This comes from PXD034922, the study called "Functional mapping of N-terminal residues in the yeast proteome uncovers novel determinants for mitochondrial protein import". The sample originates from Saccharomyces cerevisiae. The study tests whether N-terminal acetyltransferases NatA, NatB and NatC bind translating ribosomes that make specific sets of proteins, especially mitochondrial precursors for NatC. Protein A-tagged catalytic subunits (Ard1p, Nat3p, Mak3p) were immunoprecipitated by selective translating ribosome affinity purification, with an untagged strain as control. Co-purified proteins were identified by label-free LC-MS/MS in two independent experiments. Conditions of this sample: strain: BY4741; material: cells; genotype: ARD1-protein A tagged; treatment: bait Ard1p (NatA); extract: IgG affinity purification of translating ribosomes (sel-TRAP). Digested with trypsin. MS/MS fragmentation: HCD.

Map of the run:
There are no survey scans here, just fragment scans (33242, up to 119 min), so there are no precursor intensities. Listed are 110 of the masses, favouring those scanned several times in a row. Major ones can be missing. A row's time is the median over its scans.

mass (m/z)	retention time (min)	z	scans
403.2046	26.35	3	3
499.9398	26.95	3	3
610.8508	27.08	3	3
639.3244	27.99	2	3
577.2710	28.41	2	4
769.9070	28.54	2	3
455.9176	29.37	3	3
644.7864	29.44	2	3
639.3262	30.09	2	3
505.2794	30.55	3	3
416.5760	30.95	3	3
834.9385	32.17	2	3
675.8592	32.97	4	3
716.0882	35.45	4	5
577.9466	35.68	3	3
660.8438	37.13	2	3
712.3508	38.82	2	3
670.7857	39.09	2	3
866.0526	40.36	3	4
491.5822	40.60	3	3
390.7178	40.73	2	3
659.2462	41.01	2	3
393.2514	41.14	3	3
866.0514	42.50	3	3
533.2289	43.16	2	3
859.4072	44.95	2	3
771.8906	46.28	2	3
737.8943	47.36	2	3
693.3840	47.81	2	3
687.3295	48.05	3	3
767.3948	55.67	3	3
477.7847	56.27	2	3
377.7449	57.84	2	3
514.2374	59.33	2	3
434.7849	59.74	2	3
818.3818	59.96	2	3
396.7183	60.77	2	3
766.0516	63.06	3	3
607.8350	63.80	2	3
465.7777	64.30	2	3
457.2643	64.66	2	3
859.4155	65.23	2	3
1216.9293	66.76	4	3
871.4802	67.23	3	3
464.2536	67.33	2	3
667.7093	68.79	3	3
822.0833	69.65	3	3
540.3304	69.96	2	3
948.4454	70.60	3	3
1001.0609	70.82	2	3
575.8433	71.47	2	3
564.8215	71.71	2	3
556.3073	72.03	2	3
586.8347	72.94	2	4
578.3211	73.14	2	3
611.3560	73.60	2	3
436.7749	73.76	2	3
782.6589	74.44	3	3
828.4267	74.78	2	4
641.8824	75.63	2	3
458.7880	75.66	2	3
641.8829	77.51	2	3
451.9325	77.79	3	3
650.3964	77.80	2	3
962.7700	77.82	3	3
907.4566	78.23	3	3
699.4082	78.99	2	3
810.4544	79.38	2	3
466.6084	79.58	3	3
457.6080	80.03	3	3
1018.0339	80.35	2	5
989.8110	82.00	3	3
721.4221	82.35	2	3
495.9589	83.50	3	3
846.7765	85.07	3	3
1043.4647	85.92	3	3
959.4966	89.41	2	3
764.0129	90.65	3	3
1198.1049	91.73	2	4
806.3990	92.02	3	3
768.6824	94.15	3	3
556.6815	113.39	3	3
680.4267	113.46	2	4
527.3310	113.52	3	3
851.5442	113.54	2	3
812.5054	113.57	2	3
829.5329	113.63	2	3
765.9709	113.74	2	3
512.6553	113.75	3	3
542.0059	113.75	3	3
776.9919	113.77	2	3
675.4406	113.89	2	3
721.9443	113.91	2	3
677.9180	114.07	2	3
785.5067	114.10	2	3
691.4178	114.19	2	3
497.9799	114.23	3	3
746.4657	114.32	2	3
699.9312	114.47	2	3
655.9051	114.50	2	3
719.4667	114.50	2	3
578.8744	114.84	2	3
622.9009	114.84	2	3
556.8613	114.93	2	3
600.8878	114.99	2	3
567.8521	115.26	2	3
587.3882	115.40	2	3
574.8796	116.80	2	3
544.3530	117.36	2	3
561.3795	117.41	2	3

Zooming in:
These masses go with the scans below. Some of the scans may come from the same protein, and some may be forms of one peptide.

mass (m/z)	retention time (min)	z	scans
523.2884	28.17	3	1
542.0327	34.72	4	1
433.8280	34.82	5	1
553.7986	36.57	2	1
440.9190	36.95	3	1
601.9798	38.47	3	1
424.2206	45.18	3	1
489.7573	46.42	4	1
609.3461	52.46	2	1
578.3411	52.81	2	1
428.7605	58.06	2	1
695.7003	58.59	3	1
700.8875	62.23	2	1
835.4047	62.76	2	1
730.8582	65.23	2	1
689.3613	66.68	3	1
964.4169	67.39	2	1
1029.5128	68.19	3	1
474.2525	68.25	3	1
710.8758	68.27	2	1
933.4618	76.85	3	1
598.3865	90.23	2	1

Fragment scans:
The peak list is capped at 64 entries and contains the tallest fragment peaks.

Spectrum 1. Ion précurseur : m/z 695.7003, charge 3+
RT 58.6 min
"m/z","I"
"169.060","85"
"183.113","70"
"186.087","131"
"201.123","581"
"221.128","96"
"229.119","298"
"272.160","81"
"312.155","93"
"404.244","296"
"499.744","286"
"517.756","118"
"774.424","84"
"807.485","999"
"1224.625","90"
Proposed sequence: DLTFTGLIGMNDPPRPNVK (low)
Source protein: Calcium-transporting ATPase 1 (PMR1, P13586), if the peptide is right
Peak assignments: {"807.485": "y7", "404.244": "y7++", "1224.625": "y11", "229.119": "b2", "312.155": "b3-H2O", "201.123": "a2", "272.160": "int TGL"}

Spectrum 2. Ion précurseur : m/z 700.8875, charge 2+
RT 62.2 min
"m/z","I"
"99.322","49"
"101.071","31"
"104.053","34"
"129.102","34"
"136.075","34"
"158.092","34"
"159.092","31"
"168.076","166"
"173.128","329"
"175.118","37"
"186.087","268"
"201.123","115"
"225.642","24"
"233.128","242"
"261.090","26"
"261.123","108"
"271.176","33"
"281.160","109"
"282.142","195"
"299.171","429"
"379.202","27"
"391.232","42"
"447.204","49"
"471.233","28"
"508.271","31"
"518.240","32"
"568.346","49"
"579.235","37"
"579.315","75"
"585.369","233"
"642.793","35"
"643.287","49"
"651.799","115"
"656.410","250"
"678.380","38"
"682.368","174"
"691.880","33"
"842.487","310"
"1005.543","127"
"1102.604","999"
Proposed sequence: QGLPYWAPSLLR (high)
Source protein: Ubiquitin ligase-binding protein BUL1 (BUL1, P48524)
Peak assignments: {"175.118": "y1", "585.369": "y5", "656.410": "y6", "842.487": "y7", "1005.543": "y8", "1102.604": "y9", "186.087": "b2", "299.171": "b3", "568.346": "y5-NH3", "168.076": "b2-H2O", "281.160": "b3-H2O", "282.142": "b3-NH3", "379.202": "b4-NH3", "101.071": "a1", "158.092": "a2", "271.176": "a3", "691.880": "parent-H2O++", "173.128": "int SL-CO", "201.123": "int SL", "233.128": "int PY-CO", "261.123": "int PY", "447.204": "int PYW", "518.240": "int PYWA", "136.075": "Imm-Y", "159.092": "Imm-W"}

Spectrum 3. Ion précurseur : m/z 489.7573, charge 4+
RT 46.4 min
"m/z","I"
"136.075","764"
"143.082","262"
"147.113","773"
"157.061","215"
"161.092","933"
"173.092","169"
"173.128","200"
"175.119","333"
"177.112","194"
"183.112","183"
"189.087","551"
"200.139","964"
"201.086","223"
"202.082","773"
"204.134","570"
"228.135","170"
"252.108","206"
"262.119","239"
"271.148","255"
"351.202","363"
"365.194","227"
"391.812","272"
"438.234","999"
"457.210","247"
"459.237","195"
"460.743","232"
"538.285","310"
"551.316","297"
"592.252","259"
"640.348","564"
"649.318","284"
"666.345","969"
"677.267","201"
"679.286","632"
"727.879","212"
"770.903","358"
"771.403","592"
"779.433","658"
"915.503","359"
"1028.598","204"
Proposed sequence: TSNLNFNHIINHLSFGK (high)
Source protein: ER-derived vesicles protein ERV46 (ERV46, P39727)
Peak assignments: {"147.113": "y1", "204.134": "y2", "351.202": "y3", "438.234": "y4", "551.316": "y5", "915.503": "y8", "640.348": "y11++", "770.903": "y13++", "189.087": "b2", "161.092": "a2", "365.194": "int NHI", "771.403": "y13++ isotope"}

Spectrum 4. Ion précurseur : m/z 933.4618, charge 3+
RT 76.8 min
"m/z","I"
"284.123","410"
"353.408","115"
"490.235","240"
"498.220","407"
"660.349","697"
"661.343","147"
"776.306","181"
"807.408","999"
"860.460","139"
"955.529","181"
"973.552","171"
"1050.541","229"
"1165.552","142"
Proposed sequence: IALGSGVDFIPADVDYDGSVFGLNNSR (fairly high)
Source protein: Ubiquitin ligase-binding protein BUL1 (BUL1, P48524)
Peak assignments: {"490.235": "y4", "660.349": "y6", "807.408": "y7", "1050.541": "y10", "1165.552": "y11", "860.460": "b9", "973.552": "b10", "955.529": "b10-H2O", "498.220": "int PADVD"}

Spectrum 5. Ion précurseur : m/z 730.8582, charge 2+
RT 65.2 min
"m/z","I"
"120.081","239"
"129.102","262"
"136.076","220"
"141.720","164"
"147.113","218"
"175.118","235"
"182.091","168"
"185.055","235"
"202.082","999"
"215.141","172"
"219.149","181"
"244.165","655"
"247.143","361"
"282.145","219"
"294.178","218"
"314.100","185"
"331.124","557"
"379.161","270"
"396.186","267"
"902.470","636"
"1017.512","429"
Proposed sequence: SNELDYLNFAFK (high)
Source protein: Nonsense-mediated mRNA decay factor EBS1 (EBS1, Q03466)
Peak assignments: {"147.113": "y1", "294.178": "y2", "902.470": "y7", "1017.512": "y8", "202.082": "b2", "331.124": "b3", "129.102": "y1-H2O", "185.055": "b2-NH3", "314.100": "b3-NH3", "120.081": "Imm-F", "136.076": "Imm-Y"}

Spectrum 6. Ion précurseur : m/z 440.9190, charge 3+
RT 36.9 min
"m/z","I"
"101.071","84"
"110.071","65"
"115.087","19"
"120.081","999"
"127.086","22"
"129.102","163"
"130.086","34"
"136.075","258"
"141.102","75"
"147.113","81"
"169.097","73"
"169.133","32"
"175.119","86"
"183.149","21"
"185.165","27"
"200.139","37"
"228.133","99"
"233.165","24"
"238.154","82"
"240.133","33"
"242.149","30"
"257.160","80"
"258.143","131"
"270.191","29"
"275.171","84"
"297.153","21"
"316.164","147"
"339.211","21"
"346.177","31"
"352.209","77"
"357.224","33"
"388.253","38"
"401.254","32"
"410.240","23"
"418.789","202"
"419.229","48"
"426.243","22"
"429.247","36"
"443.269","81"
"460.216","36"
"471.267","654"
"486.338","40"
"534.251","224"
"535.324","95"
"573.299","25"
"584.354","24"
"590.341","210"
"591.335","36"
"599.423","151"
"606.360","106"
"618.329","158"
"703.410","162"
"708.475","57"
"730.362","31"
Proposed sequence: RLSNFPAFIQK (high)
Source protein: Protein CMS1 (CMS1, Q07897)
Peak assignments: {"147.113": "y1", "275.171": "y2", "388.253": "y3", "535.324": "y4", "606.360": "y5", "703.410": "y6", "352.209": "y6++", "270.191": "b2", "357.224": "b3", "471.267": "b4", "618.329": "b5", "129.102": "y1-H2O", "130.086": "y1-NH3", "257.160": "y2-H2O", "258.143": "y2-NH3", "127.086": "b2-NH3++", "339.211": "b3-H2O", "443.269": "a4", "590.341": "a5", "141.102": "int PA-CO", "169.097": "int PA", "242.149": "int IQ", "316.164": "int FPA", "429.247": "int PAFI", "101.071": "Imm-Q", "120.081": "Imm-F"}

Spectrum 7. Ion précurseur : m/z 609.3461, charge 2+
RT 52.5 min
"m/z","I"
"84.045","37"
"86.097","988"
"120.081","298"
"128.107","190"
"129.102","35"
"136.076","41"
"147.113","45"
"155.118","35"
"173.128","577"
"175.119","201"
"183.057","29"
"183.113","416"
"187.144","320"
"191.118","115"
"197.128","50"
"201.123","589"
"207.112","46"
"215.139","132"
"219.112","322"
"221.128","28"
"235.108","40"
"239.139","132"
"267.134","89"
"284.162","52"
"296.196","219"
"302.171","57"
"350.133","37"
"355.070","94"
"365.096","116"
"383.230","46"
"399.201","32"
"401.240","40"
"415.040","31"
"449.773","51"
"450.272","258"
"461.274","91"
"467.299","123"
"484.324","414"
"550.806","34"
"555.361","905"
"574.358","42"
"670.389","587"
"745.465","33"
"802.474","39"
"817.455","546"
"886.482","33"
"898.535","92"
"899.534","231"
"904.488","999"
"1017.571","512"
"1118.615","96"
Proposed sequence: VTLSFDAPVIR (high)
Source protein: Ribosomal RNA small subunit methyltransferase NEP1 (EMG1, Q06287)
Peak assignments: {"175.119": "y1", "484.324": "y4", "555.361": "y5", "670.389": "y6", "817.455": "y7", "904.488": "y8", "1017.571": "y9", "1118.615": "y10", "201.123": "b2", "401.240": "b4", "467.299": "y4-NH3", "886.482": "y8-H2O", "550.806": "y10-H2O++", "183.113": "b2-H2O", "296.196": "b3-H2O", "383.230": "b4-H2O", "173.128": "a2", "187.144": "int TL-CO", "197.128": "int PV", "207.112": "int SF-CO", "215.139": "int TL", "235.108": "int SF", "284.162": "int TLS-H2O", "302.171": "int TLS", "350.133": "int SFD", "86.097": "Imm-L/I", "120.081": "Imm-F"}

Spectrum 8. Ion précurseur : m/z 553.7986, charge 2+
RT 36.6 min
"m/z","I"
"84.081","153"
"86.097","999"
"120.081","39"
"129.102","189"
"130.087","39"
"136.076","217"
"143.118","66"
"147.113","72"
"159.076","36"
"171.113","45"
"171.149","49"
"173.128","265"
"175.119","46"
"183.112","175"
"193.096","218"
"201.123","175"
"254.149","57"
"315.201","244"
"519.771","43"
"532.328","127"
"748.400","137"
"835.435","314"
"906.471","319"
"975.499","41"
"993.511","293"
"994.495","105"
Proposed sequence: LSASSEMLLR (high)
Source protein: Nonsense-mediated mRNA decay factor EBS1 (EBS1, Q03466)
Peak assignments: {"175.119": "y1", "532.328": "y4", "748.400": "y6", "835.435": "y7", "906.471": "y8", "993.511": "y9", "201.123": "b2", "975.499": "y9-H2O", "183.112": "b2-H2O", "254.149": "b3-H2O", "173.128": "a2", "159.076": "int SA", "86.097": "Imm-L/I"}

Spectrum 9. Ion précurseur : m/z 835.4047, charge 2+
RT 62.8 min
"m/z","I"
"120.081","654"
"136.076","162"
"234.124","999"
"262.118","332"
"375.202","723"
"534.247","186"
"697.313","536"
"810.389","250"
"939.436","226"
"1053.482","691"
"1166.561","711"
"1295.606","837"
Proposed sequence: NFLELNELYNMNR (high)
Source protein: Ubiquitin ligase-binding protein BUL1 (BUL1, P48524)
Peak assignments: {"534.247": "y4", "697.313": "y5", "810.389": "y6", "939.436": "y7", "1053.482": "y8", "1166.561": "y9", "1295.606": "y10", "262.118": "b2", "375.202": "b3", "234.124": "a2", "120.081": "Imm-F", "136.076": "Imm-Y"}

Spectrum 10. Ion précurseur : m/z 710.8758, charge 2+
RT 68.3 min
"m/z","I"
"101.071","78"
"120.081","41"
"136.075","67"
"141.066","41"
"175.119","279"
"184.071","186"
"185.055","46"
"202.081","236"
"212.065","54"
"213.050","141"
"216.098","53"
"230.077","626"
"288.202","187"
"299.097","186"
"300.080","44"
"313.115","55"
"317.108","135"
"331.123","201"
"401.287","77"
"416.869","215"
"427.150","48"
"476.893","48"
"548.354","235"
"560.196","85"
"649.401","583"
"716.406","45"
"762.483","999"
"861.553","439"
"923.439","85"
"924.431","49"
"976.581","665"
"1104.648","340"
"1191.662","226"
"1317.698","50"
Proposed sequence: NDSQDVITFLLR (high)
Source protein: Protein CAF40 (CAF40, P53829)
Peak assignments: {"175.119": "y1", "288.202": "y2", "401.287": "y3", "548.354": "y4", "649.401": "y5", "762.483": "y6", "861.553": "y7", "976.581": "y8", "1104.648": "y9", "1191.662": "y10", "230.077": "b2", "317.108": "b3", "560.196": "b5", "212.065": "b2-H2O", "213.050": "b2-NH3", "299.097": "b3-H2O", "300.080": "b3-NH3", "427.150": "b4-H2O", "202.081": "a2", "216.098": "int SQ", "313.115": "int DSQ-H2O", "331.123": "int DSQ", "101.071": "Imm-Q", "120.081": "Imm-F"}

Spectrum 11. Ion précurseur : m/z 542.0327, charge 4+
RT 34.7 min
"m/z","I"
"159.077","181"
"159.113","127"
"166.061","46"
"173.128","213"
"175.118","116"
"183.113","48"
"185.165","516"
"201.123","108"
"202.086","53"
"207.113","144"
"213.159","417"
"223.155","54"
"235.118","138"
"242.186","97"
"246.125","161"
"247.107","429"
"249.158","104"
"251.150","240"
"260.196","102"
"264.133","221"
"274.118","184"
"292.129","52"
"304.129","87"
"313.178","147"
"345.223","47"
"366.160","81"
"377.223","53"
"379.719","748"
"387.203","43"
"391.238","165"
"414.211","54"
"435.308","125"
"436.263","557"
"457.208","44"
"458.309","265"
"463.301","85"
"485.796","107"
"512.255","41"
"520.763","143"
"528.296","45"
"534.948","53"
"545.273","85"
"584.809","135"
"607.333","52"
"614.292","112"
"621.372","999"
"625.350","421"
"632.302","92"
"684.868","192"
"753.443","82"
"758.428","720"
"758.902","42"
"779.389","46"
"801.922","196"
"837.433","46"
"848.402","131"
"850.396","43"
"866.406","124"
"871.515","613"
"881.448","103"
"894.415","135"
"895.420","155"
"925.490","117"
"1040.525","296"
Proposed sequence: QYLSASFSLKN[Deamidated]GDKPHMLK (high)
Source protein: Large ribosomal subunit protein eL6A (RPL6A, Q02326)
Peak assignments: {"260.196": "y2", "391.238": "y3", "528.296": "y4", "625.350": "y5", "313.178": "y5++", "753.443": "y6", "377.223": "y6++", "925.490": "y8", "1040.525": "y9", "520.763": "y9++", "584.809": "y10++", "684.868": "y12++", "801.922": "y14++", "534.948": "y14+++", "837.433": "y15++", "292.129": "b2", "242.186": "y2-H2O", "274.118": "b2-H2O", "387.203": "b3-H2O", "545.273": "b5-H2O", "632.302": "b6-H2O", "866.406": "b8-H2O", "264.133": "a2", "366.160": "int PHM"}

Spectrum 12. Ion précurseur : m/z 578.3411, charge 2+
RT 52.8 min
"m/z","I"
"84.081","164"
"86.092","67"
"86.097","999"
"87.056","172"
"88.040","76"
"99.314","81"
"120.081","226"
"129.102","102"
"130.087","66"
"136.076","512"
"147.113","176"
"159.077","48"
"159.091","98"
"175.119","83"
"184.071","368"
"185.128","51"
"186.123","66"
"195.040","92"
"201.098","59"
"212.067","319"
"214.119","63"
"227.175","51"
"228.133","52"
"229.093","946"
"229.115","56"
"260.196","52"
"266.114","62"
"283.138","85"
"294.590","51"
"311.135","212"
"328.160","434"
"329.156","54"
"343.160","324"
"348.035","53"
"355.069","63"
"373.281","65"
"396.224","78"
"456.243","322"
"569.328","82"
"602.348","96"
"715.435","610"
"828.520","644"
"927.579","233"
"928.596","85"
Proposed sequence: NNVILNDLLK (high)
Source protein: 60S ribosome subunit biogenesis protein NOP8 (NOP8, Q08287)
Peak assignments: {"147.113": "y1", "260.196": "y2", "373.281": "y3", "602.348": "y5", "715.435": "y6", "828.520": "y7", "927.579": "y8", "229.093": "b2", "328.160": "b3", "129.102": "y1-H2O", "130.087": "y1-NH3", "212.067": "b2-NH3", "311.135": "b3-NH3", "87.056": "a1", "201.098": "a2", "569.328": "parent-H2O++", "186.123": "int NV-CO", "214.119": "int NV", "227.175": "int IL", "228.133": "int LN", "343.160": "int LND", "456.243": "int ILND", "84.081": "Imm-K-NH3", "86.097": "Imm-L/I", "88.040": "Imm-D"}

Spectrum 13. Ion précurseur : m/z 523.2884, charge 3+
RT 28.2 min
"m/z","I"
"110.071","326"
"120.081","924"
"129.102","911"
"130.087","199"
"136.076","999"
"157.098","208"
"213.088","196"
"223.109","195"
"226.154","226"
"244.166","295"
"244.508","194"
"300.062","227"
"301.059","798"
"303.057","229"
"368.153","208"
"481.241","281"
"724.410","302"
Proposed sequence: KPSPSFSITEHIPK (fairly high)
Source protein: Nonsense-mediated mRNA decay factor EBS1 (EBS1, Q03466)
Peak assignments: {"244.166": "y2", "724.410": "y6", "226.154": "b2", "157.098": "b3++", "129.102": "y1-H2O", "130.087": "y1-NH3", "481.241": "int ITEH", "110.071": "Imm-H", "120.081": "Imm-F"}

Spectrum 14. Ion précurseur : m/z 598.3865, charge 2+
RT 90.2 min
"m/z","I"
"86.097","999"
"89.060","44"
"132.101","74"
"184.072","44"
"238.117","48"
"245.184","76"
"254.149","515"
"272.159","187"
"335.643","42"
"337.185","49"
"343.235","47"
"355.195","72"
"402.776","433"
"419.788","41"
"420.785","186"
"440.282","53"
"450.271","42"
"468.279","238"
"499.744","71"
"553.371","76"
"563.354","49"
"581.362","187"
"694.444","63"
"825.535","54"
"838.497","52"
Proposed sequence: ASLVPGTVLILL (high)
Source protein: Large ribosomal subunit protein eL6A (RPL6A, Q02326) (or a close relative)
Peak assignments: {"132.101": "y1", "245.184": "y2", "825.535": "y8", "272.159": "b3", "468.279": "b5", "838.497": "b9", "254.149": "b3-H2O", "450.271": "b5-H2O", "440.282": "a5", "355.195": "int VPGT", "581.362": "int PGTVLI", "86.097": "Imm-L/I"}

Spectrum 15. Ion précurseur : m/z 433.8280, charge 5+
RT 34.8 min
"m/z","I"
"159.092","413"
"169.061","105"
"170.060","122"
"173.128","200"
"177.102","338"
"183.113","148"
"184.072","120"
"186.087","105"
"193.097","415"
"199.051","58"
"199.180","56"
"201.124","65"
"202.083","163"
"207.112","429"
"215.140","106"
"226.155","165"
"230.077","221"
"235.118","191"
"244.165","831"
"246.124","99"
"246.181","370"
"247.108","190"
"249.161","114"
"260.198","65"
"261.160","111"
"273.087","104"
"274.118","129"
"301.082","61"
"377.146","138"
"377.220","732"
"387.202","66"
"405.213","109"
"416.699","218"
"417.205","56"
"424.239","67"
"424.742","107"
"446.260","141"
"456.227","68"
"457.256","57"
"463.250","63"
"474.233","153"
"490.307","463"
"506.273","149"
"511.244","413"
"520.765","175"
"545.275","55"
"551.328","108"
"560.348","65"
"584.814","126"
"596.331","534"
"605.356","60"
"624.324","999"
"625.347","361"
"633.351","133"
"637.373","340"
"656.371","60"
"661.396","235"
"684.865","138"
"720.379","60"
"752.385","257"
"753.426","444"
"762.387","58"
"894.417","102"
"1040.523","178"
Same neutral mass as scan 11, in a different charge state and at about the same time. The peaks in common include scan 11's y2, y5, y6++, y9, y9++, y10++ and y12++.
Proposed sequence: QYLSASFSLKN[Deamidated]GDKPHMLK (fairly high)
Source protein: Large ribosomal subunit protein eL6A (RPL6A, Q02326)
Peak assignments: {"260.198": "y2", "625.347": "y5", "377.220": "y6++", "463.250": "y8++", "1040.523": "y9", "520.765": "y9++", "584.814": "y10++", "684.865": "y12++", "405.213": "b3", "274.118": "b2-H2O", "387.202": "b3-H2O", "474.233": "b4-H2O", "545.275": "b5-H2O", "762.387": "b14-NH3++"}

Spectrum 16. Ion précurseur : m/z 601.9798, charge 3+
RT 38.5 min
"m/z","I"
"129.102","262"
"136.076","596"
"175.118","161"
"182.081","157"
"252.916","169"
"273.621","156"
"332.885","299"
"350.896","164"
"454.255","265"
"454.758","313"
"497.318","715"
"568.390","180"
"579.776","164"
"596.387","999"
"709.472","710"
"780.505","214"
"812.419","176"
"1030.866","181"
Proposed sequence: RIQVVIASDESSHLSY (fairly high)
Source protein: Uncharacterized protein YHR127W (YHR127W, P38833)
Peak assignments: {"182.081": "y1", "497.318": "b4", "596.387": "b5", "709.472": "b6", "780.505": "b7", "568.390": "a5", "136.076": "Imm-Y"}

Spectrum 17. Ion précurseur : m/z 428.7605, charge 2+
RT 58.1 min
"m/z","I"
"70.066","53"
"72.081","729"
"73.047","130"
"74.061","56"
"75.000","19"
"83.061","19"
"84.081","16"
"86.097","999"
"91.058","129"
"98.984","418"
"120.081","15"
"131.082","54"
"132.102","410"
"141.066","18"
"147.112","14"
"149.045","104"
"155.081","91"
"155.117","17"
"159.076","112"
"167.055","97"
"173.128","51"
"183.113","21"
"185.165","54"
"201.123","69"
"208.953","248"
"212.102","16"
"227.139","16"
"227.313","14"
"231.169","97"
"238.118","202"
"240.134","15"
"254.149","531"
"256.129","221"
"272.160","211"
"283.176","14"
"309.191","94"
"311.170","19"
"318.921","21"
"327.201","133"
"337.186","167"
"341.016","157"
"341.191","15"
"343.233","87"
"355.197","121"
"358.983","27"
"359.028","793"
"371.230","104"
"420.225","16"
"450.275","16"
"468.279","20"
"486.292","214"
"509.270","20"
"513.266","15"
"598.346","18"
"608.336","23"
Compared with scan 14, the neutral mass is about 339.25 Da lighter. The peaks in common include scan 14's b3, b5 and y1. Shifted by that mass: that scan's y8 to 486.292 (y5 here).
Proposed sequence: ASLVPGTVL (high)
Source protein: Large ribosomal subunit protein eL6A (RPL6A, Q02326) (or a close relative)
Peak assignments: {"132.102": "y1", "231.169": "y2", "486.292": "y5", "159.076": "b2", "272.160": "b3", "371.230": "b4", "468.279": "b5", "141.066": "b2-H2O", "254.149": "b3-H2O", "450.275": "b5-H2O", "608.336": "b7-H2O", "131.082": "a2", "343.233": "a4", "155.081": "int PG", "173.128": "int SL-CO", "183.113": "int SL-H2O", "201.123": "int SL", "238.118": "int PGT-H2O", "256.129": "int PGT", "355.197": "int VPGT", "70.066": "Imm-P", "72.081": "Imm-V", "74.061": "Imm-T", "86.097": "Imm-L/I"}

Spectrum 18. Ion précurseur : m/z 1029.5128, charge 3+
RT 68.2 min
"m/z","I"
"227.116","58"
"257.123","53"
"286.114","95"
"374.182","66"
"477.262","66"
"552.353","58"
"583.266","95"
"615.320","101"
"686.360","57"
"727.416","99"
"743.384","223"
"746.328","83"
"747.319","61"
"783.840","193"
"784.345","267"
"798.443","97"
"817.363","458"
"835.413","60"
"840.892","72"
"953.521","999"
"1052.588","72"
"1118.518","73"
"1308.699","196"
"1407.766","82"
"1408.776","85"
Proposed sequence: unassigned

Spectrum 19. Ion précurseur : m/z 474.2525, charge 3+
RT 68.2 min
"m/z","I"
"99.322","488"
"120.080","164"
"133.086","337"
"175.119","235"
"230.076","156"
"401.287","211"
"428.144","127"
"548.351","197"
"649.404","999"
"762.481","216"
Same neutral mass as scan 10, at another charge and at about the same time. Shared peaks include that scan's b2, y1, y3, y4, y5 and y6.
Proposed sequence: NDSQDVITFLLR (high)
Source protein: Protein CAF40 (CAF40, P53829)
Peak assignments: {"175.119": "y1", "401.287": "y3", "548.351": "y4", "649.404": "y5", "762.481": "y6", "230.076": "b2", "428.144": "b4-NH3", "120.080": "Imm-F"}

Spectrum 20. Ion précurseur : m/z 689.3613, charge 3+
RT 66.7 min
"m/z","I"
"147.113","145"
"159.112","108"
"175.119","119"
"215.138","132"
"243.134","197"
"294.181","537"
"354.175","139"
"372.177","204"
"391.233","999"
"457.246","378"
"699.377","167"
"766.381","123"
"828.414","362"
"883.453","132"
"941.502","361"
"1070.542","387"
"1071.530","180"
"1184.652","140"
Proposed sequence: EKNPDLSVLELEELYFK (high)
Source protein: Protein CMS1 (CMS1, Q07897)
Peak assignments: {"147.113": "y1", "294.181": "y2", "457.246": "y3", "699.377": "y5", "828.414": "y6", "941.502": "y7", "1070.542": "y8", "883.453": "b8", "354.175": "b3-H2O", "766.381": "b7-H2O", "215.138": "int LE-CO", "243.134": "int LE", "372.177": "int ELE"}

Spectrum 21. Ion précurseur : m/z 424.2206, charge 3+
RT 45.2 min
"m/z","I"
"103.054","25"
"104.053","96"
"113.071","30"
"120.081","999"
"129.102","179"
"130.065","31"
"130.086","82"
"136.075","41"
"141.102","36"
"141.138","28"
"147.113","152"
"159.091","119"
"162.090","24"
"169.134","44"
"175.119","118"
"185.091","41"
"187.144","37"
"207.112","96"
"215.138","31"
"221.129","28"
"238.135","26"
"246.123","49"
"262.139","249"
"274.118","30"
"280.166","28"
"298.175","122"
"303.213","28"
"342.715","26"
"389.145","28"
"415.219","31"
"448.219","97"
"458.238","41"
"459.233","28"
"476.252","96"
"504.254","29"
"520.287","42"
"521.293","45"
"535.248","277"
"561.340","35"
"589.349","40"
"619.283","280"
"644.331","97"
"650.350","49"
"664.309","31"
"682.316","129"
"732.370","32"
Proposed sequence: KYPSLFSWDK (high)
Source protein: General negative regulator of transcription subunit 4 (MOT2, P34909)
Peak assignments: {"147.113": "y1", "262.139": "y2", "448.219": "y3", "535.248": "y4", "682.316": "y5", "476.252": "b4", "129.102": "y1-H2O", "130.086": "y1-NH3", "664.309": "y5-H2O", "458.238": "b4-H2O", "185.091": "int PS", "246.123": "int SW-CO", "274.118": "int SW", "280.166": "int PSL-H2O", "298.175": "int PSL", "389.145": "int SWD", "120.081": "Imm-F", "136.075": "Imm-Y", "159.091": "Imm-W"}

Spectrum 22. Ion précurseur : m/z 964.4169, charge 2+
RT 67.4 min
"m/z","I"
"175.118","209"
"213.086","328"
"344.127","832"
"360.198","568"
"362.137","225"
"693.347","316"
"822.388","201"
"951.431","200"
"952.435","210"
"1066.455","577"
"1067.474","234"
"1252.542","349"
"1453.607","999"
Proposed sequence: ETMLSNWDEEFWANR (high)
Source protein: 60S ribosome subunit biogenesis protein NOP8 (NOP8, Q08287)
Peak assignments: {"175.118": "y1", "360.198": "y3", "693.347": "y5", "822.388": "y6", "951.431": "y7", "1066.455": "y8", "1252.542": "y9", "1453.607": "y11", "362.137": "b3", "213.086": "b2-H2O", "344.127": "b3-H2O", "952.435": "y7 isotope"}

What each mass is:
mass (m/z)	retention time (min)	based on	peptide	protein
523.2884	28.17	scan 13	KPSPSFSITEHIPK	EBS1
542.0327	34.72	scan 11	QYLSASFSLKN[Deamidated]GDKPHMLK	RPL6A
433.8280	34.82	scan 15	QYLSASFSLKN[Deamidated]GDKPHMLK	RPL6A
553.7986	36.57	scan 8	LSASSEMLLR	EBS1
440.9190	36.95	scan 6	RLSNFPAFIQK	CMS1
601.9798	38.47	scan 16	RIQVVIASDESSHLSY	YHR127W
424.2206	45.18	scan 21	KYPSLFSWDK	MOT2
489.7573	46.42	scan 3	TSNLNFNHIINHLSFGK	ERV46
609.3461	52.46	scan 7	VTLSFDAPVIR	EMG1
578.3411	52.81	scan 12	NNVILNDLLK	NOP8
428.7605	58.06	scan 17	ASLVPGTVL	RPL6A (or a close relative)
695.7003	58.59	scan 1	DLTFTGLIGMNDPPRPNVK (uncertain)	PMR1, if the peptide is right
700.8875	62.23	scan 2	QGLPYWAPSLLR	BUL1
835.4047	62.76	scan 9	NFLELNELYNMNR	BUL1
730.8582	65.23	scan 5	SNELDYLNFAFK	EBS1
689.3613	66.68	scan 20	EKNPDLSVLELEELYFK	CMS1
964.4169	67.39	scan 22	ETMLSNWDEEFWANR	NOP8
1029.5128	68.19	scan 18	no label	-
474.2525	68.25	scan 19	NDSQDVITFLLR	CAF40
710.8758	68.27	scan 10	NDSQDVITFLLR	CAF40
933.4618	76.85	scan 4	IALGSGVDFIPADVDYDGSVFGLNNSR	BUL1
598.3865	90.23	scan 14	ASLVPGTVLILL	RPL6A (or a close relative)

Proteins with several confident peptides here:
- Scans 2, 4 and 9: 3 peptides of Ubiquitin ligase-binding protein BUL1 (BUL1, P48524). These scans cover residues 344-370, 668-679 and 790-802 of its 976 residues.
- Scans 5, 8 and 13: 3 peptides of Nonsense-mediated mRNA decay factor EBS1 (EBS1, Q03466). These scans cover residues 406-417, 482-495 and 545-554 of its 884 residues.
- Scans 6 and 20: 2 peptides of Protein CMS1 (CMS1, Q07897). These scans cover residues 116-132 and 147-157 of its 291 residues.
- Scans 11, 14, 15 and 17: 3 peptides of Large ribosomal subunit protein eL6A (RPL6A, Q02326). These scans cover residues 32-43 and 157-175 of its 176 residues. 2 of the peptides could also come from a close relative.
- Scans 12 and 22: 2 peptides of 60S ribosome subunit biogenesis protein NOP8 (NOP8, Q08287). These scans cover residues 246-255 and 441-455 of its 484 residues.